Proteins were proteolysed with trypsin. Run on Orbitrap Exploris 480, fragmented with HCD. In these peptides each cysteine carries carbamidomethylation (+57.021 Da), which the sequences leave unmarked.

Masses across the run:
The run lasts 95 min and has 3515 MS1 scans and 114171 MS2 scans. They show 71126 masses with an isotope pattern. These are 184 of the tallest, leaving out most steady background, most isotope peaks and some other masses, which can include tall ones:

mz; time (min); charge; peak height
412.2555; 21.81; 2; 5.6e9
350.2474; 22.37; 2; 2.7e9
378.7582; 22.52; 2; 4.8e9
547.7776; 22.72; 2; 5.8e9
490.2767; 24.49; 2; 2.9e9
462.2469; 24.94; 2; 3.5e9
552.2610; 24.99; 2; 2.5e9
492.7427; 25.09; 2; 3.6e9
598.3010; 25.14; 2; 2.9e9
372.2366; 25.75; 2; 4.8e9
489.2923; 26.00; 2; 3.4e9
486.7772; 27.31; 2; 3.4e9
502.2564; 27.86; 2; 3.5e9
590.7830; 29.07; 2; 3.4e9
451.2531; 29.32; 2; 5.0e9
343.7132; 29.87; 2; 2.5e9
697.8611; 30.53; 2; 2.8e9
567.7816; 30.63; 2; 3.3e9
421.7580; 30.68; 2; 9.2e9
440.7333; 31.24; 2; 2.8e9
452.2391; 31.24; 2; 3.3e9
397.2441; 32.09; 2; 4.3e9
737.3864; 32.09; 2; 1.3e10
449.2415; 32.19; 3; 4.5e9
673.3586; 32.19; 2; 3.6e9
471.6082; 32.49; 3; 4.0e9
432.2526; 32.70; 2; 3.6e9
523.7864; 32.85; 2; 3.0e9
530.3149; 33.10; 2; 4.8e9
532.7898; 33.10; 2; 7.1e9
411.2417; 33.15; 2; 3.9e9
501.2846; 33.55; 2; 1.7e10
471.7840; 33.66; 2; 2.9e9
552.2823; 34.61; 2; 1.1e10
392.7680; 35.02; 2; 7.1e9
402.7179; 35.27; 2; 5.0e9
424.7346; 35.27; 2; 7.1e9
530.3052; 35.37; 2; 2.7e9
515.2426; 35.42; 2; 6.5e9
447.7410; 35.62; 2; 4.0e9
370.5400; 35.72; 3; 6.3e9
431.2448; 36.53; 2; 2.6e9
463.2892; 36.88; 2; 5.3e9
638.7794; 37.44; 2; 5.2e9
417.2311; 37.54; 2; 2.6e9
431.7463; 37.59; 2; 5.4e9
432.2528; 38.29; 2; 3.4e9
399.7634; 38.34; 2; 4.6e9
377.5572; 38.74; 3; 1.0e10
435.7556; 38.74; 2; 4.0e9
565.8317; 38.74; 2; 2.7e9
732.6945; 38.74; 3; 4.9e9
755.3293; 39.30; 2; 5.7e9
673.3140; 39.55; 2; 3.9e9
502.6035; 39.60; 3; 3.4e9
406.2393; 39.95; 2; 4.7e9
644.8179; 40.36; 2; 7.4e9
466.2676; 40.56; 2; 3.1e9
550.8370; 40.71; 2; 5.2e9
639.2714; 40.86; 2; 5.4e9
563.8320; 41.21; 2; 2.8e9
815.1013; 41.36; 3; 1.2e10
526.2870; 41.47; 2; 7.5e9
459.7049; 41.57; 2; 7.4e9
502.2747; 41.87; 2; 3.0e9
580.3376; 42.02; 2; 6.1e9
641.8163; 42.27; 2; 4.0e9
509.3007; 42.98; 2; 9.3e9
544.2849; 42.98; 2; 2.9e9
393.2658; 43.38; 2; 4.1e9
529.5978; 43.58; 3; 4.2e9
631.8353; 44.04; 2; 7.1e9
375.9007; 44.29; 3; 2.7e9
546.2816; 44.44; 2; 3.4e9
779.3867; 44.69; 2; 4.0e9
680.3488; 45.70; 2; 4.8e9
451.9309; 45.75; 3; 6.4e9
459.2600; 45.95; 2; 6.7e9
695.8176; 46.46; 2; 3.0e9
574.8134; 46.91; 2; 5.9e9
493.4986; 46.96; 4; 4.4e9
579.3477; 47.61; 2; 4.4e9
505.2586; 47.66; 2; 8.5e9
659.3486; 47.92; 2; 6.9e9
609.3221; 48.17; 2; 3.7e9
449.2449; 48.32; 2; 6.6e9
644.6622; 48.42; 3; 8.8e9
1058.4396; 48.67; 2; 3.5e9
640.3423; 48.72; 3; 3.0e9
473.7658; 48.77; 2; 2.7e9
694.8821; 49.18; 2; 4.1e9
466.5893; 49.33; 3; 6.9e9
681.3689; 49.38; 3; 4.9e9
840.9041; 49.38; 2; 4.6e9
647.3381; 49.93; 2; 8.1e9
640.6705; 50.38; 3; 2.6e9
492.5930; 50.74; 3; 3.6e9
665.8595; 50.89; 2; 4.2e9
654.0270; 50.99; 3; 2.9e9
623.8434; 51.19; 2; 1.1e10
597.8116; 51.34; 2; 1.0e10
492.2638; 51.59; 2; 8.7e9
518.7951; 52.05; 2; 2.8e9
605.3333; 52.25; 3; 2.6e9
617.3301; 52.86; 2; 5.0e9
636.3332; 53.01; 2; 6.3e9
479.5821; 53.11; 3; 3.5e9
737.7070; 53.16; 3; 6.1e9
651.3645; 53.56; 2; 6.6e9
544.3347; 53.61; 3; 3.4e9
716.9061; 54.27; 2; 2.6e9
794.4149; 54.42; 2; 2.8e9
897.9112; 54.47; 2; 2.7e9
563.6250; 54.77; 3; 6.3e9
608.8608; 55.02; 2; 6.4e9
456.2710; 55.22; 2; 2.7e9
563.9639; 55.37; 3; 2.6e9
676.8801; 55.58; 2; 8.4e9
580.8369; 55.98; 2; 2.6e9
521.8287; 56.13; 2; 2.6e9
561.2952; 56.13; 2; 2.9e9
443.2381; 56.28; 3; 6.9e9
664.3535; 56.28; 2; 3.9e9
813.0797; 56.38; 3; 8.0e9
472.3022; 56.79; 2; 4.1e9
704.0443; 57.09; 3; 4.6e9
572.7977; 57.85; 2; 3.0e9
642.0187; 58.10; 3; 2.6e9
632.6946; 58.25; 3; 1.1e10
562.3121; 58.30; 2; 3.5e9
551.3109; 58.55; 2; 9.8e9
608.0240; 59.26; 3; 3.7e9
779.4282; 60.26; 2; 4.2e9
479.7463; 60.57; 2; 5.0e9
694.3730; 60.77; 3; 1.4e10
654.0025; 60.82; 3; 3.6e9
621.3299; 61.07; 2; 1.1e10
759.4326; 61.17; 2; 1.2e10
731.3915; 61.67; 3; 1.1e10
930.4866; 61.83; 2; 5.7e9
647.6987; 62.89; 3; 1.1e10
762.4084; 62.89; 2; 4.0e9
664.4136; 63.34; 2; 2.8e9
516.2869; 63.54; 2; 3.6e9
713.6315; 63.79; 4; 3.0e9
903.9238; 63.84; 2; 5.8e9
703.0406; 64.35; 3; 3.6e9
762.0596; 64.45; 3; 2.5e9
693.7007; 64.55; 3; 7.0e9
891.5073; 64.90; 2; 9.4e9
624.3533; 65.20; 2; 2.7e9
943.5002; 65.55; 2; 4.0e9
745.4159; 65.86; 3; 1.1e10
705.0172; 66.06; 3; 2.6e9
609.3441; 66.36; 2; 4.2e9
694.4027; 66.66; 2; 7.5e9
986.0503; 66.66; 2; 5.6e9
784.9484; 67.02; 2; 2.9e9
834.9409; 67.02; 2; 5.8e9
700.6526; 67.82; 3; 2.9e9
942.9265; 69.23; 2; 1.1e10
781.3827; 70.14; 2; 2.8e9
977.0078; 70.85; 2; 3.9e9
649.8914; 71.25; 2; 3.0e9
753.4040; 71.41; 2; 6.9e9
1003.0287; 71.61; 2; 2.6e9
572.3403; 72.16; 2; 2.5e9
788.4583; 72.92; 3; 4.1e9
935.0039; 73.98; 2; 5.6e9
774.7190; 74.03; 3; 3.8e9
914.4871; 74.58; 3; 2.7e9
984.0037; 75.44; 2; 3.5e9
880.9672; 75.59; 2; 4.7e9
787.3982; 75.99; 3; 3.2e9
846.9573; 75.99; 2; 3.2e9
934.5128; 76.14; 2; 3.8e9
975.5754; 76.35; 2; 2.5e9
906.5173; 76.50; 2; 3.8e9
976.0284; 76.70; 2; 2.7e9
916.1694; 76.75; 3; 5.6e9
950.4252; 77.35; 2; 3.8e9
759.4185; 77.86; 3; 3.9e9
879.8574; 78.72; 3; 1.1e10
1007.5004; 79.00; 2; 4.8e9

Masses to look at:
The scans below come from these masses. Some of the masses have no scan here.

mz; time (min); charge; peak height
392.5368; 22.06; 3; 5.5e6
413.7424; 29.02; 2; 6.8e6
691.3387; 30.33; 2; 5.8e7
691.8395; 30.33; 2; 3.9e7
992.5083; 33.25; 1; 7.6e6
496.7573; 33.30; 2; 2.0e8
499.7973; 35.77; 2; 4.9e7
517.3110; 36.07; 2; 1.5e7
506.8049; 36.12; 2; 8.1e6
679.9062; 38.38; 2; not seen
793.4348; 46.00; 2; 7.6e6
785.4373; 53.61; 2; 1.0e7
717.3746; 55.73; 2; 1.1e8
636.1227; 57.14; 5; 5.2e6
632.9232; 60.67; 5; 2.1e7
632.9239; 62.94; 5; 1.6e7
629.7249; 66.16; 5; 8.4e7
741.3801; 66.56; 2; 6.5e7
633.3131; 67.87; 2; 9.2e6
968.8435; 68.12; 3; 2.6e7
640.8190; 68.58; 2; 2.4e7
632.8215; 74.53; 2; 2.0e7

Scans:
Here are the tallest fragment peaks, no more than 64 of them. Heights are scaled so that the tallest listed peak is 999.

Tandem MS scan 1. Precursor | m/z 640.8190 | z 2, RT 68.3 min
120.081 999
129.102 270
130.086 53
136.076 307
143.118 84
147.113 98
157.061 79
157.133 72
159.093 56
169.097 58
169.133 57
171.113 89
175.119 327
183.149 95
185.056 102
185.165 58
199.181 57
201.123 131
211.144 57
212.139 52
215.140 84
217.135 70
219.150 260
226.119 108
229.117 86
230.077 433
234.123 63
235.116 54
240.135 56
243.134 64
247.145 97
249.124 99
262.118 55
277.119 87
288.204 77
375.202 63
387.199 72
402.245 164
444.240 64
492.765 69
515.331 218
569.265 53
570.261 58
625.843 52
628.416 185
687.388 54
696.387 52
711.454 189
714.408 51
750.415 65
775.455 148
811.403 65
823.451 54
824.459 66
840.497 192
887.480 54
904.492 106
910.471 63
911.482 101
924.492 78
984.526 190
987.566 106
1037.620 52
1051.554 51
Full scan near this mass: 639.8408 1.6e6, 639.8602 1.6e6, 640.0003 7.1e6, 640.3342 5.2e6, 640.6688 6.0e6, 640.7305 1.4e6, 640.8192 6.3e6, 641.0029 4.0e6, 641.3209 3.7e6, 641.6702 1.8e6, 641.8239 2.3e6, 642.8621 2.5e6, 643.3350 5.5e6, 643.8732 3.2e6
Possible peptides:
- DNFEM[+15.9949]IINLR, 0.99
What each peak is:
immonium F	120.081
y1	175.119
b2	230.077
y2	288.204
y3	402.245
y7-NH3++	444.240
y4	515.331
y5	628.416
y6-CH4SO	711.454
y6	775.455
y7-CH4SO	840.497
y7	904.492
y8-CH4SO	987.566
y8	1051.554

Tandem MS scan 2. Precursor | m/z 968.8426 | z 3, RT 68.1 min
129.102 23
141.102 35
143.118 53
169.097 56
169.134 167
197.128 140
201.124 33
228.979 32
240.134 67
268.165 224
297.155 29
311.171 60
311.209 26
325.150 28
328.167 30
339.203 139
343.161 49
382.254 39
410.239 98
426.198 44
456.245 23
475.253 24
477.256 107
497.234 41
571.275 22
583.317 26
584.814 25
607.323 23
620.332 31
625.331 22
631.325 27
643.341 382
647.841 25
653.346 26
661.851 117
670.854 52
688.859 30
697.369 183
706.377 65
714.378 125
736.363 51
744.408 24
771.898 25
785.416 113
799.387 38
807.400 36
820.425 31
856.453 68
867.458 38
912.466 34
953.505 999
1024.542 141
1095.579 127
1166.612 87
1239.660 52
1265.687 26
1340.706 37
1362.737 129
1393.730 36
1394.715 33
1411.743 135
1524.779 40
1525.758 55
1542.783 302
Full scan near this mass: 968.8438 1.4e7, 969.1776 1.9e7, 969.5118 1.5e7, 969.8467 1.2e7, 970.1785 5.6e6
Possible peptides:
- EVNIDEVLK[+14.0157]NATAMPVAAAPAAAPAQEAK, 0.85
- something unlisted, 0.15
What each peak is:
y1-H2O	129.102
AP-CO internal	141.102
AP internal	169.097
PV-CO internal	169.134
PV internal	197.128
a2	201.124
AAP internal	240.134
PVA internal	268.165
PAQ internal	297.155
AAAP internal	311.171
b3-H2O	325.150
MPV internal	328.167
PVAA internal	339.203
b3	343.161
PVAAA internal	410.239
PAQE internal	426.198
b4	456.245
y4	475.253
y10++	477.256
PAQEA internal	497.234
b5	571.275
b10++	584.814
b11++	620.332
y6-H2O	625.331
y6	643.341
b12-H2O++	661.851
b12++	670.854
b13-H2O++	697.369
b13++	706.377
y7	714.378
b14++	771.898
y8	785.416
b7	799.387
b15++	820.425
y9	856.453
b8	912.466
y10	953.505
y11	1024.542
y12	1095.579
y13	1166.612
b11	1239.660
y14	1265.687
b12	1340.706
y15	1362.737
b13-H2O	1393.730
b13-NH3	1394.715
b13	1411.743
b14-H2O	1524.779
b14-NH3	1525.758
b14	1542.783

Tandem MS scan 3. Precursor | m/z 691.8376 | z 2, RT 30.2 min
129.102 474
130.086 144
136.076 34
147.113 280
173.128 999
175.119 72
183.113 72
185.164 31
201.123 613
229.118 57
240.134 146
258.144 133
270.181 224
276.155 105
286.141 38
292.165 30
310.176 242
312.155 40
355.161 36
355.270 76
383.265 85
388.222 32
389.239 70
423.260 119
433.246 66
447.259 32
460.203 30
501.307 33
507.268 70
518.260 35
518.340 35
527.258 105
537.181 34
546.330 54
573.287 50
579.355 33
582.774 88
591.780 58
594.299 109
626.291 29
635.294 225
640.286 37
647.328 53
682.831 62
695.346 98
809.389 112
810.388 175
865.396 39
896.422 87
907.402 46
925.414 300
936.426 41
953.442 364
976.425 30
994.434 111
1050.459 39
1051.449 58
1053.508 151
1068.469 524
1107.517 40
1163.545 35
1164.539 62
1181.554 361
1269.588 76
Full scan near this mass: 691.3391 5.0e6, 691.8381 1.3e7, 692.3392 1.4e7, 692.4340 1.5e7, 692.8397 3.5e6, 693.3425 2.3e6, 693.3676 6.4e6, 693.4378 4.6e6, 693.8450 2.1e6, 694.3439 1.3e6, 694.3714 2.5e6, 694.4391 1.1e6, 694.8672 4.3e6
Possible peptides:
- TVIDGSNTSGFQR picked at isotope +1, 0.99
What each peak is:
a2	173.128
y1	175.119
b2-H2O	183.113
b2	201.123
ID internal	229.118
IDG internal	286.141
y4	507.268
b6	573.287
y5	594.299
precursor-NH3++	682.831
y6	695.346
y7	809.389
y7 M+1	810.388
y8	896.422
y9	953.442
y10-H2O	1050.459
y10-NH3	1051.449
y10	1068.469
y11-H2O	1163.545
y11-H2O M+1	1164.539
y11	1181.554

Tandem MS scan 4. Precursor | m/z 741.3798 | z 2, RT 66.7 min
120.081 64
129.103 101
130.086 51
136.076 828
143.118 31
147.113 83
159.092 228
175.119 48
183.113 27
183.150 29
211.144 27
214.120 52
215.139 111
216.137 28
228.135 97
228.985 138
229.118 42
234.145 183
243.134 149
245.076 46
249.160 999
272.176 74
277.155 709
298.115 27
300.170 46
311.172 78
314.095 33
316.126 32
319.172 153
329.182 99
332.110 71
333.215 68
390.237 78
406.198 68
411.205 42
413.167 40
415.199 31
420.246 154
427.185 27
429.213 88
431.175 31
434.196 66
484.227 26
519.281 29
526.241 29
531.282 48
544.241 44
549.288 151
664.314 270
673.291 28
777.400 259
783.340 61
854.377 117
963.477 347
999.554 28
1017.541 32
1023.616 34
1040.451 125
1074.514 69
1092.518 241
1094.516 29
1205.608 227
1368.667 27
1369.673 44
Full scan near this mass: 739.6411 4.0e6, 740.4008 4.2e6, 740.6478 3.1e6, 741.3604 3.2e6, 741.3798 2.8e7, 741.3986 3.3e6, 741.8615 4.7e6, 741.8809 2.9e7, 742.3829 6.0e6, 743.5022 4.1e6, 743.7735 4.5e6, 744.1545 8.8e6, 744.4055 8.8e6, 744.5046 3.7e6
Possible peptides: unknown

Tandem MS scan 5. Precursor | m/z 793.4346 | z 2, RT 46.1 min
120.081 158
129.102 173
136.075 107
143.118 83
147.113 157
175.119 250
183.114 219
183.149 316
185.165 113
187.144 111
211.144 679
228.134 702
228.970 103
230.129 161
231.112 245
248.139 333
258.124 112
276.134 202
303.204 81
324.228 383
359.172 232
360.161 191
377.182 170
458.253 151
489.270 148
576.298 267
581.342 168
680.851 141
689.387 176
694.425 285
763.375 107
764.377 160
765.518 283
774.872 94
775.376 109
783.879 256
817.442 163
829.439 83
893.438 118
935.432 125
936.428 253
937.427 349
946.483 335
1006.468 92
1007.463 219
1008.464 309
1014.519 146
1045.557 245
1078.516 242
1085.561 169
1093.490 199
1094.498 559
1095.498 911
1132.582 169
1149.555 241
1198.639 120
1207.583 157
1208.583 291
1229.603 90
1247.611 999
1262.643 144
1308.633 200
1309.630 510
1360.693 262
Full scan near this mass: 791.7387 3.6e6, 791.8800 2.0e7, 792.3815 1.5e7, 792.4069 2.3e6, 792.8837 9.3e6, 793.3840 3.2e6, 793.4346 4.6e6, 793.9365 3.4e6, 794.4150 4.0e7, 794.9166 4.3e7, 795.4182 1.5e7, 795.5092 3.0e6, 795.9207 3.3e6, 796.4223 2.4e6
Possible peptides:
- PLIIAGQGTAGLEM[+15.9949]AK, 0.85
- something unlisted, 0.15
What each peak is:
y1-H2O	129.102
y1	147.113
a2	183.149
b2	211.144
b3	324.228
y9-CH4SO	829.439
y9	893.438
y11-CH4SO	1014.519
y11	1078.516
y12-CH4SO	1085.561
y12	1149.555
y13-CH4SO	1198.639
y13	1262.643

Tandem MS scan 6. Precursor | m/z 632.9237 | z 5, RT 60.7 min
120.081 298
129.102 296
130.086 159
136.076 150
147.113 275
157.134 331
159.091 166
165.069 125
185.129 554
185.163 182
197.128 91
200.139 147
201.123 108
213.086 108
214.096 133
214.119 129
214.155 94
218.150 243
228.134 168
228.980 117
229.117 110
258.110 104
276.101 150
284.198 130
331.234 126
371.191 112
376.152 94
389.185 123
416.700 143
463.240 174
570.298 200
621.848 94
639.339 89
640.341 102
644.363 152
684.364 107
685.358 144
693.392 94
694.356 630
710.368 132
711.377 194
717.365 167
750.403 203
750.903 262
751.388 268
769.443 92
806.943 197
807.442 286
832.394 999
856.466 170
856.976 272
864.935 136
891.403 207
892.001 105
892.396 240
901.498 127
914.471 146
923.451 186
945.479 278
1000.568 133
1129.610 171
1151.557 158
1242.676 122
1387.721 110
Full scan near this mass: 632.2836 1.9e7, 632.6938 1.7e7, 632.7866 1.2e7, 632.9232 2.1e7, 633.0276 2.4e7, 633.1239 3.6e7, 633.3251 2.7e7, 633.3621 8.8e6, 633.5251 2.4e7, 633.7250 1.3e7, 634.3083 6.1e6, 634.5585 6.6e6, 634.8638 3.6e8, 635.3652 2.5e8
Possible peptides:
- LRNEGFDVM[+15.9949]QIINLNPYDKDHAMVLAK, 0.90
What each peak is:
immonium F	120.081
y1-H2O	129.102
y1-NH3	130.086
immonium Y	136.076
y1	147.113
y2-H2O	200.139
y2-NH3	201.123
y2	218.150
y3	331.234
PYD internal	376.152
M[+15.9949]QI internal	389.185
b7++	416.700
y12+++	463.240
b5	570.298
y12-H2O++	685.358
y12++	694.356
b6	717.365
y7	769.443
b7	832.394
y15++	864.935
y12	1387.721
Another precursor seems to contribute: IAVLDAALEVEKPEISAK, 3+, precursor 632.69. Ions: b2 185.129, b3 284.198, y6 644.363, y8 901.498, y9 1000.568, y10 1129.610

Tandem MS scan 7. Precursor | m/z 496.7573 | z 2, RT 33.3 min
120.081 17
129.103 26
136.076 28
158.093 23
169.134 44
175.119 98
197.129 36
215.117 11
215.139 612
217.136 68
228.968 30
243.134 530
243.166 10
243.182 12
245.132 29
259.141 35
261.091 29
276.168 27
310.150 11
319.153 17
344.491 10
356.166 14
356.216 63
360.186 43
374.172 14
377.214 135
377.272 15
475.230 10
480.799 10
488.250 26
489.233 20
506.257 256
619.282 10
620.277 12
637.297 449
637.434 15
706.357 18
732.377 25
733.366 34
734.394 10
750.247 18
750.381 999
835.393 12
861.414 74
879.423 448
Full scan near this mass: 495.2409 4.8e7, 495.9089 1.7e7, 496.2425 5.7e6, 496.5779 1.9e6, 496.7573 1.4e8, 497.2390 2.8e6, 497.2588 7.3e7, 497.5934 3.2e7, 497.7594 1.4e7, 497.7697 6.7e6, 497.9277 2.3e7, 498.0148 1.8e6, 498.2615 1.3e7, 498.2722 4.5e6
Possible peptides:
- IELMETTR, 0.99
What each peak is:
y1-NH3	158.093
y1	175.119
a2	215.139
LM-CO internal	217.136
b2	243.134
LM internal	245.132
y2-NH3	259.141
ME internal	261.091
y2	276.168
y5-H2O++	310.150
y5++	319.153
ELM-H2O internal	356.166
b3	356.216
y3-NH3	360.186
ELM internal	374.172
y3	377.214
y4-NH3	489.233
y4	506.257
y5-H2O	619.282
y5	637.297
y6-H2O	732.377
y6	750.381
y7-H2O	861.414
y7	879.423

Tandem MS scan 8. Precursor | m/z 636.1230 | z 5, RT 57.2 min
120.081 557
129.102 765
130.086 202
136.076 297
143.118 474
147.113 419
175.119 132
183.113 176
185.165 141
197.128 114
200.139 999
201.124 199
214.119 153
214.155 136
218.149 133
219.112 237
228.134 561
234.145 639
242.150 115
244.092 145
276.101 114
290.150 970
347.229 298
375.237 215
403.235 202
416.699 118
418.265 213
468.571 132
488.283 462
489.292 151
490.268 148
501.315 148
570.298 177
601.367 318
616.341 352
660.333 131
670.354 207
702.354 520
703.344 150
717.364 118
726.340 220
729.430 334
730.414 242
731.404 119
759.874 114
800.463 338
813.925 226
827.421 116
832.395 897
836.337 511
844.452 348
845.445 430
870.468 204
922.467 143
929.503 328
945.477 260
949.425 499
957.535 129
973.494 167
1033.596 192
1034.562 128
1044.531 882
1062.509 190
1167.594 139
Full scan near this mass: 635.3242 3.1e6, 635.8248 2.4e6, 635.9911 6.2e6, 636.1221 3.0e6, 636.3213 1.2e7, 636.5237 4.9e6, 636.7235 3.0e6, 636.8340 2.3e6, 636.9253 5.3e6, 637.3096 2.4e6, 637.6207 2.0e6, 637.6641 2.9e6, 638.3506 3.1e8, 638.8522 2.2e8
Against scan 6, the neutral mass is about 16.00 Da heavier. Shared peaks include that scan's b5, b6, b7, b7++, y1 and y2. Shifted by that mass, divided by the ion's charge: that scan's y12++ to 702.354, y12+++ to 468.571.
Possible peptides:
- LRNEGFDVM[+15.9949]QIINLNPYDKDHAM[+15.9949]VLAK, 0.90
What each peak is:
immonium F	120.081
y1-H2O	129.102
y1-NH3	130.086
immonium Y	136.076
y1	147.113
y2-H2O	200.139
y2-NH3	201.124
y2	218.149
b7++	416.699
y12+++	468.571
b5	570.298
b11++	660.333
y12-CH4SO++	670.354
y12++	702.354
b6	717.364
b7	832.395

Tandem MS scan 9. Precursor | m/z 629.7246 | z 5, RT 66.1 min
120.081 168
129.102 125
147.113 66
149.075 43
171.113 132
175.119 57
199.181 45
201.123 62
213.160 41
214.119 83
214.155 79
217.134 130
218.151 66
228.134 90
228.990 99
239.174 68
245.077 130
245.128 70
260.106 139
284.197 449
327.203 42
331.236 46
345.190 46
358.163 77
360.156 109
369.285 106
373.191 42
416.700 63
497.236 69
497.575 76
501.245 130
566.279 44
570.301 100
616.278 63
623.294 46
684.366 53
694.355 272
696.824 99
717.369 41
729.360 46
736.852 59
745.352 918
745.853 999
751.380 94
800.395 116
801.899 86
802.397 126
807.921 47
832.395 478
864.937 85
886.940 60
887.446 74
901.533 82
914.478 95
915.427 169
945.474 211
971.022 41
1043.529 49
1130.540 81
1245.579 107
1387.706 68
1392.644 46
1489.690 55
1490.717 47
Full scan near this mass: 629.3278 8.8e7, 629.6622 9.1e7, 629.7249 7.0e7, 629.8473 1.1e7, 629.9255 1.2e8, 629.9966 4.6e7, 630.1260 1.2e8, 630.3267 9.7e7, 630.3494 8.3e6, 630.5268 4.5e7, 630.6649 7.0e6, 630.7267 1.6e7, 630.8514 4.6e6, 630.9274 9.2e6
Compared with scan 6, the neutral mass is about 16.00 Da lighter. Recurring here: that scan's b7, b7++, y1, y2, y3, y12, y12++ and y15++.
Possible peptides:
- LRNEGFDVMQIINLNPYDKDHAMVLAK, 0.90
What each peak is:
immonium F	120.081
y1-H2O	129.102
y1	147.113
y2-NH3	201.123
y2	218.151
y3	331.236
MQI internal	373.191
b7++	416.700
b5	570.301
y12++	694.355
b6	717.369
y13++	751.380
y14++	807.921
b7	832.395
y15++	864.937
y12	1387.706
Another precursor seems to contribute: LGLIPFDSKDALDYYR, 3+, precursor 629.33. Ions: b2 171.113, y1 175.119, b3 284.197, y3 501.245, y5 729.360, y6 800.395, y7 915.427, y10 1245.579, y11 1392.644, y12 1489.690

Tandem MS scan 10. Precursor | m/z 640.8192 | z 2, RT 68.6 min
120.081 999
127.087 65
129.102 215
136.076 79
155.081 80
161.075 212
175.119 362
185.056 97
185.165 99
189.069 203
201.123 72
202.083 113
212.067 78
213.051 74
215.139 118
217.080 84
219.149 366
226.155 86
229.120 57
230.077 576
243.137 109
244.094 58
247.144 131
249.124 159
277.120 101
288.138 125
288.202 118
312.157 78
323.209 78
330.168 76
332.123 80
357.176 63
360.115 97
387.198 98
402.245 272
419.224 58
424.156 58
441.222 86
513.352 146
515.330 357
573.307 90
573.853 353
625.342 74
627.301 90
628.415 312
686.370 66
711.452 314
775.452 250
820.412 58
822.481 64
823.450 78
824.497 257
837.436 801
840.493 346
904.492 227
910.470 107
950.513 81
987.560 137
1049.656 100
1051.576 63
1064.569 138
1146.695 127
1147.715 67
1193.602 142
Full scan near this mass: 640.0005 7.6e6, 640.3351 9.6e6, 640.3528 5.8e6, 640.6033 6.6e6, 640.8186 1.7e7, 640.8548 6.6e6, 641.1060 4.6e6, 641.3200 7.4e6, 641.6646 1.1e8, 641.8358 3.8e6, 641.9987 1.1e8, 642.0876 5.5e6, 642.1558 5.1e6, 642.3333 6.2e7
Same precursor as scan 1 and at about the same time. The peaks in common include scan 1's b2, y1, y2, y3, y4, y5, y6 and y7.
Possible peptides:
- DNFEM[+15.9949]IINLR, 0.99
What each peak is:
immonium F	120.081
y1	175.119
a2	202.083
b2-H2O	212.067
b2-NH3	213.051
b2	230.077
y2	288.202
b3-NH3	360.115
y3	402.245
FEM[+15.9949] internal	424.156
y4	515.330
y5	628.415
y6-CH4SO	711.452
y6	775.452
y7-CH4SO	840.493
y7	904.492
y8-CH4SO	987.560

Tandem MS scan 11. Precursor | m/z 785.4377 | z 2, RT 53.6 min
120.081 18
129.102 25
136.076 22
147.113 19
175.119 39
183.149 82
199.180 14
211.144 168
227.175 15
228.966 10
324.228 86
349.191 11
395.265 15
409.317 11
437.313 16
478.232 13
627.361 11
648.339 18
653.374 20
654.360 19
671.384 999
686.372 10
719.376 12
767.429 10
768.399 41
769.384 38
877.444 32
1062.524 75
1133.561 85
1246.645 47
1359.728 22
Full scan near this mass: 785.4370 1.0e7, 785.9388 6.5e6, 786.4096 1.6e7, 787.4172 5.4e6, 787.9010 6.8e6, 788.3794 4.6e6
Against scan 5, the neutral mass is about 15.99 Da lighter. Recurring here: scan 5's b2, b3 and y1. Moved by the same mass: that scan's y9 to 877.444, y11 to 1062.524, y12 to 1133.561, y13 to 1246.645.
Possible peptides:
- PLIIAGQGTAGLEMAK, 0.99
What each peak is:
y1-H2O	129.102
y1	147.113
a2	183.149
b2	211.144
b3	324.228
y3	349.191
a4	409.317
b4	437.313
y4	478.232
y6	648.339
y7	719.376
y9	877.444
y11	1062.524
y12	1133.561
y13	1246.645
y14	1359.728

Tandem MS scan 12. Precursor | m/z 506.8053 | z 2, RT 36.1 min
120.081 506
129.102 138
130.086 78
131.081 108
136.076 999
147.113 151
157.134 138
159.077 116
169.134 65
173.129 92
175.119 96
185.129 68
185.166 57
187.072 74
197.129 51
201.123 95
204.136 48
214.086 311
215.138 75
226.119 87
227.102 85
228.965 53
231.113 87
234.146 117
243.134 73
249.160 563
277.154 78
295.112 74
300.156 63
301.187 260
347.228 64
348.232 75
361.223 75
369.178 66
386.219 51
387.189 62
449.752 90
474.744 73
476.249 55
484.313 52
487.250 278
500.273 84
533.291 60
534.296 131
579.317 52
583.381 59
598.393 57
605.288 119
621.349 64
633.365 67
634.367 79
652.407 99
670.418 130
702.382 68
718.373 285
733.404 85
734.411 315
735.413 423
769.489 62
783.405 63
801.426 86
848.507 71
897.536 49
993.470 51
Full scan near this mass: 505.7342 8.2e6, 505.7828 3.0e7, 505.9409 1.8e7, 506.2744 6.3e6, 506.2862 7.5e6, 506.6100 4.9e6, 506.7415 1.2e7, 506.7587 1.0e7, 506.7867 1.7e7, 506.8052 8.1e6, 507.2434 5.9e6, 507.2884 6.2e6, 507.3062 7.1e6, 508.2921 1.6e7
Possible peptides:
- KVLE[+14.0157]VSVQP, 0.35
- something unlisted, 0.65
What each peak is:
y2-H2O	226.119
y2-NH3	227.102
b4-NH3++	234.146
b4	484.313
b5	583.381
b6-H2O	652.407
b6	670.418
b7	769.489
b8	897.536

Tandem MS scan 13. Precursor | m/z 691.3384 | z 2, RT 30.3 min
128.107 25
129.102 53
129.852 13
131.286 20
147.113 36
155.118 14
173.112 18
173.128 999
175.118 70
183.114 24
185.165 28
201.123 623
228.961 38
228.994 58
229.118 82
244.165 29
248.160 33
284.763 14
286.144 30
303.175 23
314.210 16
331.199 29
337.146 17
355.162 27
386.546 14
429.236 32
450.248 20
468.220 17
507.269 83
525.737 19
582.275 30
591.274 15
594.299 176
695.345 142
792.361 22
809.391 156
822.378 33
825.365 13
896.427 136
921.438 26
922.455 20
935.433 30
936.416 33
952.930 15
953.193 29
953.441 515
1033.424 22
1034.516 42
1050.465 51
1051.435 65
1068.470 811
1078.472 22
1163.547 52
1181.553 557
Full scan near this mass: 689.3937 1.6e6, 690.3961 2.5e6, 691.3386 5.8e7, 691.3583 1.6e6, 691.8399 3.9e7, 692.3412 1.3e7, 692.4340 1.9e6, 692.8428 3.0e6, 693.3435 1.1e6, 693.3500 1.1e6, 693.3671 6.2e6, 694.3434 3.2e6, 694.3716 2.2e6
Possible peptides:
- TVIDGSNTSGFQR, 0.99
What each peak is:
a2	173.128
y1	175.118
b2-H2O	183.114
b2	201.123
ID internal	229.118
y2	303.175
b3	314.210
b4	429.236
y3	450.248
y9-H2O++	468.220
y4	507.269
y10-H2O++	525.737
y11-H2O++	582.275
y11++	591.274
y5	594.299
y6	695.345
y7-NH3	792.361
y7	809.391
y8	896.427
y9-H2O	935.433
y9-NH3	936.416
y9	953.441
y10-H2O	1050.465
y10-NH3	1051.435
y10	1068.470
y11-H2O	1163.547
y11	1181.553

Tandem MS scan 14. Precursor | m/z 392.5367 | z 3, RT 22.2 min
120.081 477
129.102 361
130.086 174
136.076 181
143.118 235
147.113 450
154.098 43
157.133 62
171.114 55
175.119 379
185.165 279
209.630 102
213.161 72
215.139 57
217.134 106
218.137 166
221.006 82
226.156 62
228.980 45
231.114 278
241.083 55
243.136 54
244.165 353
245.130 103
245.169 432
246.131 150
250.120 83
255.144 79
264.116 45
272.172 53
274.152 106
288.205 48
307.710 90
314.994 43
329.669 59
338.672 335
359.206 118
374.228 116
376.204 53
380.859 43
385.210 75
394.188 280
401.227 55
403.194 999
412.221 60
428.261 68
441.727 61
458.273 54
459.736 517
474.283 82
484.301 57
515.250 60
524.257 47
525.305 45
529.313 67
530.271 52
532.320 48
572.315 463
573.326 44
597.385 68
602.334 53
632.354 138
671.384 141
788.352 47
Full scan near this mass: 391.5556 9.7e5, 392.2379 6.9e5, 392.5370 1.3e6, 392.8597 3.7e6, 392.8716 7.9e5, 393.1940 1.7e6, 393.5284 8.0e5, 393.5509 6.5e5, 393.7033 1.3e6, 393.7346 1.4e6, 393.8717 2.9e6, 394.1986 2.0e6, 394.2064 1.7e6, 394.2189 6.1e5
Possible peptides:
- KYDHGTWLR, 0.90
What each peak is:
immonium Y	136.076
y1	175.119
b4-NH3++	264.116
b2-H2O	274.152
y2	288.205
y6-H2O++	376.204
y6++	385.210
y3	474.283
y8-H2O++	515.250
y8++	524.257
y5	632.354

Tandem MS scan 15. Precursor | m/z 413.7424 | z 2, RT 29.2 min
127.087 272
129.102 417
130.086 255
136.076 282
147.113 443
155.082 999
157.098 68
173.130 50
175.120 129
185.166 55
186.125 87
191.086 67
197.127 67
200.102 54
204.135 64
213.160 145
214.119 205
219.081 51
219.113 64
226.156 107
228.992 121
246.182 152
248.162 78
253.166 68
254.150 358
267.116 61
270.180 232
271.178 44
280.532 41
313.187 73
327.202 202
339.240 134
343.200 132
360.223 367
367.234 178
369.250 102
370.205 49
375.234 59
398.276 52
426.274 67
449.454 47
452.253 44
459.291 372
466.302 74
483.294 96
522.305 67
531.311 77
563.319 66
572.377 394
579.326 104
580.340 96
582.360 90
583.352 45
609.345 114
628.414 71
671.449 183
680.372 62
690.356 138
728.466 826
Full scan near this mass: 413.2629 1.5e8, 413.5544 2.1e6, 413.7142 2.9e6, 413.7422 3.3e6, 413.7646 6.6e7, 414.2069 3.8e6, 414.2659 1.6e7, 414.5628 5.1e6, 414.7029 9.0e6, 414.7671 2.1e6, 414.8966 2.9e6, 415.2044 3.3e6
Possible peptides: no peptide assigned

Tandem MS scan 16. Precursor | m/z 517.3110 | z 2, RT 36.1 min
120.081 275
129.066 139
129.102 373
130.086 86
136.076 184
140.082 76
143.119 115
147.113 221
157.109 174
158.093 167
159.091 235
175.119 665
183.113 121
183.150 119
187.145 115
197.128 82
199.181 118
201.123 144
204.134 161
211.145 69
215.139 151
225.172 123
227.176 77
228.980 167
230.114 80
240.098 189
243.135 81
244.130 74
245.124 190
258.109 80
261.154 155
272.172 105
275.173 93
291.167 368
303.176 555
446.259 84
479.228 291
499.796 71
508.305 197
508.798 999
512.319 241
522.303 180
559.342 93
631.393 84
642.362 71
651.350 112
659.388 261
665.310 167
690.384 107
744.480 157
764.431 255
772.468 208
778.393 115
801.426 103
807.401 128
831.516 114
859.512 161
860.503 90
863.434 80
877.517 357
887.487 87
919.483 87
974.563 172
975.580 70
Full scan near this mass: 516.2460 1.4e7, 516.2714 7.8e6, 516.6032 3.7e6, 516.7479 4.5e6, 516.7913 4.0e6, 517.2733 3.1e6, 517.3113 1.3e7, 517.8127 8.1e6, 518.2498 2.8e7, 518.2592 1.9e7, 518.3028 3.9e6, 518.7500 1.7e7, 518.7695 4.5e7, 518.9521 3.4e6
Possible peptides:
- RIIEFLSR, 0.99
What each peak is:
immonium F	120.081
y1-H2O	157.109
y1-NH3	158.093
y1	175.119
y2-NH3	245.124
precursor-H2O++	508.305
precursor-NH3++	508.798
b4	512.319
y4	522.303
a5	631.393
b5-NH3	642.362
y5	651.350
b5	659.388
a6	744.480
y6	764.431
b6	772.468
b7	859.512
y7	877.517

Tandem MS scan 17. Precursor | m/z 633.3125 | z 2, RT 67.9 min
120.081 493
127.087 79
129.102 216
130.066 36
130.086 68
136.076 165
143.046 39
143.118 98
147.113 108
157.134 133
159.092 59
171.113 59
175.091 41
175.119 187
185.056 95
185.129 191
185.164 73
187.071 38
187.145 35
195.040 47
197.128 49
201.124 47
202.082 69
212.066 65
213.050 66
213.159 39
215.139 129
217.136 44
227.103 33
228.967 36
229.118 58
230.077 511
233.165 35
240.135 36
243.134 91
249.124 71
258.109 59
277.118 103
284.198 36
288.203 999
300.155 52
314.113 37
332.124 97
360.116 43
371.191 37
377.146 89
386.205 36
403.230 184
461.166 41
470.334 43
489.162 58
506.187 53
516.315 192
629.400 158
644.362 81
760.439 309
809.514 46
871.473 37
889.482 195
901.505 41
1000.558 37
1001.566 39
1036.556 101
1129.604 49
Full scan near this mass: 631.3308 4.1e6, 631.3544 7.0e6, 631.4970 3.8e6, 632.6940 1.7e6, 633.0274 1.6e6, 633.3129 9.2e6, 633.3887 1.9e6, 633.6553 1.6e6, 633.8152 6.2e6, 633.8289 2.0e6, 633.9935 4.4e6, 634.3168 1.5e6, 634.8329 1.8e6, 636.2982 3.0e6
Compared with scan 1, this peptide measures about 15.01 Da lighter. The peaks in common include that scan's b2, y1 and y2. Moved by the same mass: scan 1's y6 to 760.439, y7 to 889.482, y8 to 1036.556.
Possible peptides:
- DNFEMIIN[+0.9840]LR, 0.99
What each peak is:
immonium F	120.081
y1	175.119
IN[+0.9840]-CO internal	201.124
a2	202.082
b2-H2O	212.066
b2-NH3	213.050
IN[+0.9840] internal	229.118
b2	230.077
FE-CO internal	249.124
FE internal	277.118
y2	288.203
b3-NH3	360.116
b3	377.146
y3-NH3	386.205
y3	403.230
b4-NH3	489.162
b4	506.187
y4	516.315
y5	629.400
y6	760.439
y7-H2O	871.473
y7	889.482
y8	1036.556

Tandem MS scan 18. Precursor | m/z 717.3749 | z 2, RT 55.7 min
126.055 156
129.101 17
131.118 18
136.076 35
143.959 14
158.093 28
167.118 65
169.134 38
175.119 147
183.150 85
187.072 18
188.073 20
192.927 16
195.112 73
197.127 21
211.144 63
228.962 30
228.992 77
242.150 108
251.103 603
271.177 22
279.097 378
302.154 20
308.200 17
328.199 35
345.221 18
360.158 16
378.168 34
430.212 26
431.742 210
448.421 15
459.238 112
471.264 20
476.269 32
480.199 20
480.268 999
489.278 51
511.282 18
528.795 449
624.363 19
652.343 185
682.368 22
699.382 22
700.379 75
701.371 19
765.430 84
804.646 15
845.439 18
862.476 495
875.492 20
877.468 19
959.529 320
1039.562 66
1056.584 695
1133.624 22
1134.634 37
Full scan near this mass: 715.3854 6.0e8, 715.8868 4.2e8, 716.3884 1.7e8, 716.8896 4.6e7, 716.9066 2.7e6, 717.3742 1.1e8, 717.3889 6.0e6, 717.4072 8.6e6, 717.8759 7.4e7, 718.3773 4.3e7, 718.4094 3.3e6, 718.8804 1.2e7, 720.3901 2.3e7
Possible peptides:
- DYVPPPIYSGGLR, 0.99
What each peak is:
immonium Y	136.076
y1-NH3	158.093
PP-CO internal	167.118
VP-CO internal	169.134
y1	175.119
PI-CO internal	183.150
PP internal	195.112
VP internal	197.127
PI internal	211.144
a2	251.103
y2-NH3	271.177
b2	279.097
y3-NH3	328.199
y3	345.221
b3-H2O	360.158
b3	378.168
y8++	431.742
y5-H2O	471.264
y9++	480.268
y5	489.278
y10++	528.795
y6	652.343
y7	765.430
y8	862.476
y9	959.529
y10-NH3	1039.562
y10	1056.584

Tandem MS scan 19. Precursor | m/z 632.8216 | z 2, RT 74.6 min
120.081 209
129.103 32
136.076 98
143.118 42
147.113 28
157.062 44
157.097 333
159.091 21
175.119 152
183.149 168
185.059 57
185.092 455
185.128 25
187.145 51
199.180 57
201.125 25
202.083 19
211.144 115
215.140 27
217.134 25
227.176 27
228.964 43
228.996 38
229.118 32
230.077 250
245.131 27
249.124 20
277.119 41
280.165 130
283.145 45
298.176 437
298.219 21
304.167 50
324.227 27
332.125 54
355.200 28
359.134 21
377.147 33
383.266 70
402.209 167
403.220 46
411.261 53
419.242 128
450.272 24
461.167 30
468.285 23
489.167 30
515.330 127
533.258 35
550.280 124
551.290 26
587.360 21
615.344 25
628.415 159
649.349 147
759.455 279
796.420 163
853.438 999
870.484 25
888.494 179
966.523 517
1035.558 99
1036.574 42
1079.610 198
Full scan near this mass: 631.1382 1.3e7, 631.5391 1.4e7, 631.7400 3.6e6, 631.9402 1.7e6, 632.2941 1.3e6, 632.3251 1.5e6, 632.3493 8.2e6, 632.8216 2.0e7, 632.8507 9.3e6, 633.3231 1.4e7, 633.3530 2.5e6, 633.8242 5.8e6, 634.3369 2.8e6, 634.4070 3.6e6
Relative to scan 17, the neutral mass is about 0.98 Da lighter. Recurring here: that scan's b2, b3 and y1. Shifted by that mass: that scan's y4 to 515.330, y5 to 628.415, y6 to 759.455, y7 to 888.494, y8 to 1035.558.
Possible peptides:
- DNFEMIINLR, 0.99
What each peak is:
immonium F	120.081
y1	175.119
a2	202.083
b2	230.077
b3-H2O	359.134
b3	377.147
b4-NH3	489.167
y4	515.330
y5	628.415
y6	759.455
y7-H2O	870.484
y7	888.494
y8	1035.558

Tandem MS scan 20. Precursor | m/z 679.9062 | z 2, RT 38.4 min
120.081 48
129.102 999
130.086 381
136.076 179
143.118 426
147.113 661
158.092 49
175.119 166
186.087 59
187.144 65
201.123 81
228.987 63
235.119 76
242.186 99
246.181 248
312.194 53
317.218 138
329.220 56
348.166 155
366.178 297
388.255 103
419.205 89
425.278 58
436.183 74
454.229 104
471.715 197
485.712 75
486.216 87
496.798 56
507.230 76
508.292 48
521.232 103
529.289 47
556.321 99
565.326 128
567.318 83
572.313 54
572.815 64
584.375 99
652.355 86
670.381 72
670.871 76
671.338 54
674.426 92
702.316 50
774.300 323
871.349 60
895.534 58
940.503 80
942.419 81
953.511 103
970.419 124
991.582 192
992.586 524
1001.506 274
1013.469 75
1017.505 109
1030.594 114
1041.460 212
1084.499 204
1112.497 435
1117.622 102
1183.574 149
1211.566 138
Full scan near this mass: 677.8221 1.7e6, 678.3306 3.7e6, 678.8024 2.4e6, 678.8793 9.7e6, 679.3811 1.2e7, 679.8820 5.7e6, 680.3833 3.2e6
Possible peptides:
- LKSPSTAPLFLGK, 0.99
What each peak is:
immonium F	120.081
y1-H2O	129.102
y1-NH3	130.086
y1	147.113
b2	242.186
b3-NH3	312.194
y3	317.218
b3	329.220
y6	674.426
b9	895.534
y10	1030.594
y11	1117.622
Another precursor seems to contribute: EVHPTIIISGYK, 2+, precursor 678.88. Ions: b3 366.178, y4 454.229, y5 567.318, y9 991.582

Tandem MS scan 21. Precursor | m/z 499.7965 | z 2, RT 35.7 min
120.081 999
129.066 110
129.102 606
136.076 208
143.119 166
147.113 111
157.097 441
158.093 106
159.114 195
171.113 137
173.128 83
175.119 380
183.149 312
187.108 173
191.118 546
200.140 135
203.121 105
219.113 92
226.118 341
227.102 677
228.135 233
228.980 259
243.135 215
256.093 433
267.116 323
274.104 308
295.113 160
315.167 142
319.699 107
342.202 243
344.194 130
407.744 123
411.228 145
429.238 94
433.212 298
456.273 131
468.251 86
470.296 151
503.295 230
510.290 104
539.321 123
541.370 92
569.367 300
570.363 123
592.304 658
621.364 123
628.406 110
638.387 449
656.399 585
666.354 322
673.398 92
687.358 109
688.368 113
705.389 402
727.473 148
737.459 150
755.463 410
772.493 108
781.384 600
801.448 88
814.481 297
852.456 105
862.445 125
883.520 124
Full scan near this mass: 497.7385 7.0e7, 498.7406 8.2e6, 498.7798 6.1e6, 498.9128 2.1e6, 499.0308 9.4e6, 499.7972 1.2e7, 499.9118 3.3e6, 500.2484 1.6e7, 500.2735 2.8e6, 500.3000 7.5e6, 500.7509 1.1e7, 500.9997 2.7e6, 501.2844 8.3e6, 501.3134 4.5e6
Possible peptides:
- KVLEVSVQP, 0.99
What each peak is:
y2-H2O	226.118
y2-NH3	227.102
b6-H2O++	319.699
b4	470.296
a5	541.370
b5	569.367
b6-H2O	638.387
b6	656.399
a7	727.473
b7-H2O	737.459
b7	755.463
b8	883.520

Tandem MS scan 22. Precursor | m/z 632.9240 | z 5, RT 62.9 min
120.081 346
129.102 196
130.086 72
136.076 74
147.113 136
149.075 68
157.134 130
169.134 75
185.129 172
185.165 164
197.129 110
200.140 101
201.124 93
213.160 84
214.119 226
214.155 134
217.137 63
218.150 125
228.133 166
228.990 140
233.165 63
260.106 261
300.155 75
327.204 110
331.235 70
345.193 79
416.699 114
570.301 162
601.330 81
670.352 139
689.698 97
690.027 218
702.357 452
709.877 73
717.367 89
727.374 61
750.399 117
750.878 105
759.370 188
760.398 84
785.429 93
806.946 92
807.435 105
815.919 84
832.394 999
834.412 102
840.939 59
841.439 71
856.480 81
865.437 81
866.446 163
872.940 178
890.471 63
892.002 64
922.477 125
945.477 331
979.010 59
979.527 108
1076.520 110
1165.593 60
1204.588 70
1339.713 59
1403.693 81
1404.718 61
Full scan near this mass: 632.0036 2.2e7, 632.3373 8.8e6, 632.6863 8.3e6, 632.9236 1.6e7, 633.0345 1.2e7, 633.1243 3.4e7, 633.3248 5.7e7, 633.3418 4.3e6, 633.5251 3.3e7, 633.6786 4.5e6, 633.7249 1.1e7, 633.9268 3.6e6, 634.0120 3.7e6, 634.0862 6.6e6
Same precursor as scan 6, but 2 min later. A modification may sit on another residue here, which would move the fragments between the two sites. The peaks in common include scan 6's b5, b6, b7, b7++, y1, y2 and y3.
Possible peptides:
- LRNEGFDVMQIINLNPYDKDHAM[+15.9949]VLAK, 0.90
What each peak is:
immonium F	120.081
y1-H2O	129.102
y1-NH3	130.086
immonium Y	136.076
y1	147.113
y2-H2O	200.140
y2-NH3	201.124
y2	218.150
y3	331.235
b7++	416.699
b5	570.301
y12-CH4SO++	670.352
y12++	702.357
b6	717.367
y13-CH4SO++	727.374
y13++	759.370
y7	785.429
y14++	815.919
b7	832.394
y15-CH4SO++	840.939
y15-CH4SO++ M+1	841.439
y15++	872.940
y12	1403.693

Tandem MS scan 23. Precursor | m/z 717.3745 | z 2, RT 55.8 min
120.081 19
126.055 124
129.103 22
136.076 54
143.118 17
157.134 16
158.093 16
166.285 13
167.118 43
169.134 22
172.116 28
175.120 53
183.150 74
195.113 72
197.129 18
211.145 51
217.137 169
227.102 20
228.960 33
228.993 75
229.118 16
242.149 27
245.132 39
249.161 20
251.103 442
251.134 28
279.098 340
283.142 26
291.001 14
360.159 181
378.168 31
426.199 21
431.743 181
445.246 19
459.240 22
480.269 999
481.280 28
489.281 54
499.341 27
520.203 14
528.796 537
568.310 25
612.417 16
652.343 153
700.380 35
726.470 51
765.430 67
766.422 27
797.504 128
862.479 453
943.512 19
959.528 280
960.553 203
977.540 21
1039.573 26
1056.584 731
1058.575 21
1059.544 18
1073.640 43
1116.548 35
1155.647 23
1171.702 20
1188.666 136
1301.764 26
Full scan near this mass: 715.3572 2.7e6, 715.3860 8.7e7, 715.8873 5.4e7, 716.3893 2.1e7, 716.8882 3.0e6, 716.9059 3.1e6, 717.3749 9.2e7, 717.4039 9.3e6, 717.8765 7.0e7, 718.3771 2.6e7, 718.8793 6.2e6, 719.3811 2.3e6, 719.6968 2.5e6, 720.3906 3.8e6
The same precursor as scan 18 and at about the same time. Shared peaks include that scan's y6, y7, y8, y8++, y9, y9++, y10 and y10++.
Possible peptides:
- DYVPPPIYSGGLR, 0.99
What each peak is:
immonium Y	136.076
y1-NH3	158.093
PP-CO internal	167.118
VP-CO internal	169.134
y1	175.120
PI-CO internal	183.150
PP internal	195.113
VP internal	197.129
PI internal	211.145
a2	251.103
b2	279.098
b3-H2O	360.159
b3	378.168
y8++	431.743
y9++	480.269
y5	489.281
y10++	528.796
PPPIY internal	568.310
y6	652.343
y7	765.430
y8	862.479
y9	959.528
y10	1056.584
y11	1155.647

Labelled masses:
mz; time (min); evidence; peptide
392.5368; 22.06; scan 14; KYDHGTWLR
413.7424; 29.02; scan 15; no label
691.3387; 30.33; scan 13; TVIDGSNTSGFQR
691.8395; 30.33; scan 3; TVIDGSNTSGFQR picked at isotope +1
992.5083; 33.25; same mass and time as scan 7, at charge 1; IELMETTR
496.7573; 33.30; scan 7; IELMETTR
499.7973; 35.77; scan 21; KVLEVSVQP
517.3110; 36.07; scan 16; RIIEFLSR
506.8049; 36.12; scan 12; KVLE[+14.0157]VSVQP (only a guess)
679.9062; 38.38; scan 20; LKSPSTAPLFLGK
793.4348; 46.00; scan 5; PLIIAGQGTAGLEM[+15.9949]AK
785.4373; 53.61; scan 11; PLIIAGQGTAGLEMAK
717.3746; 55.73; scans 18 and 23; DYVPPPIYSGGLR
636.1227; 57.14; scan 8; LRNEGFDVM[+15.9949]QIINLNPYDKDHAM[+15.9949]VLAK
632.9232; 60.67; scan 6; LRNEGFDVM[+15.9949]QIINLNPYDKDHAMVLAK
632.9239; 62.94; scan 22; LRNEGFDVMQIINLNPYDKDHAM[+15.9949]VLAK
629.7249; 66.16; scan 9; LRNEGFDVMQIINLNPYDKDHAMVLAK
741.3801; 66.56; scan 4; no label
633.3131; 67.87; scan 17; DNFEMIIN[+0.9840]LR
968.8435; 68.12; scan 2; EVNIDEVLK[+14.0157]NATAMPVAAAPAAAPAQEAK
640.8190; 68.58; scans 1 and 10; DNFEM[+15.9949]IINLR
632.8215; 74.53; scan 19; DNFEMIINLR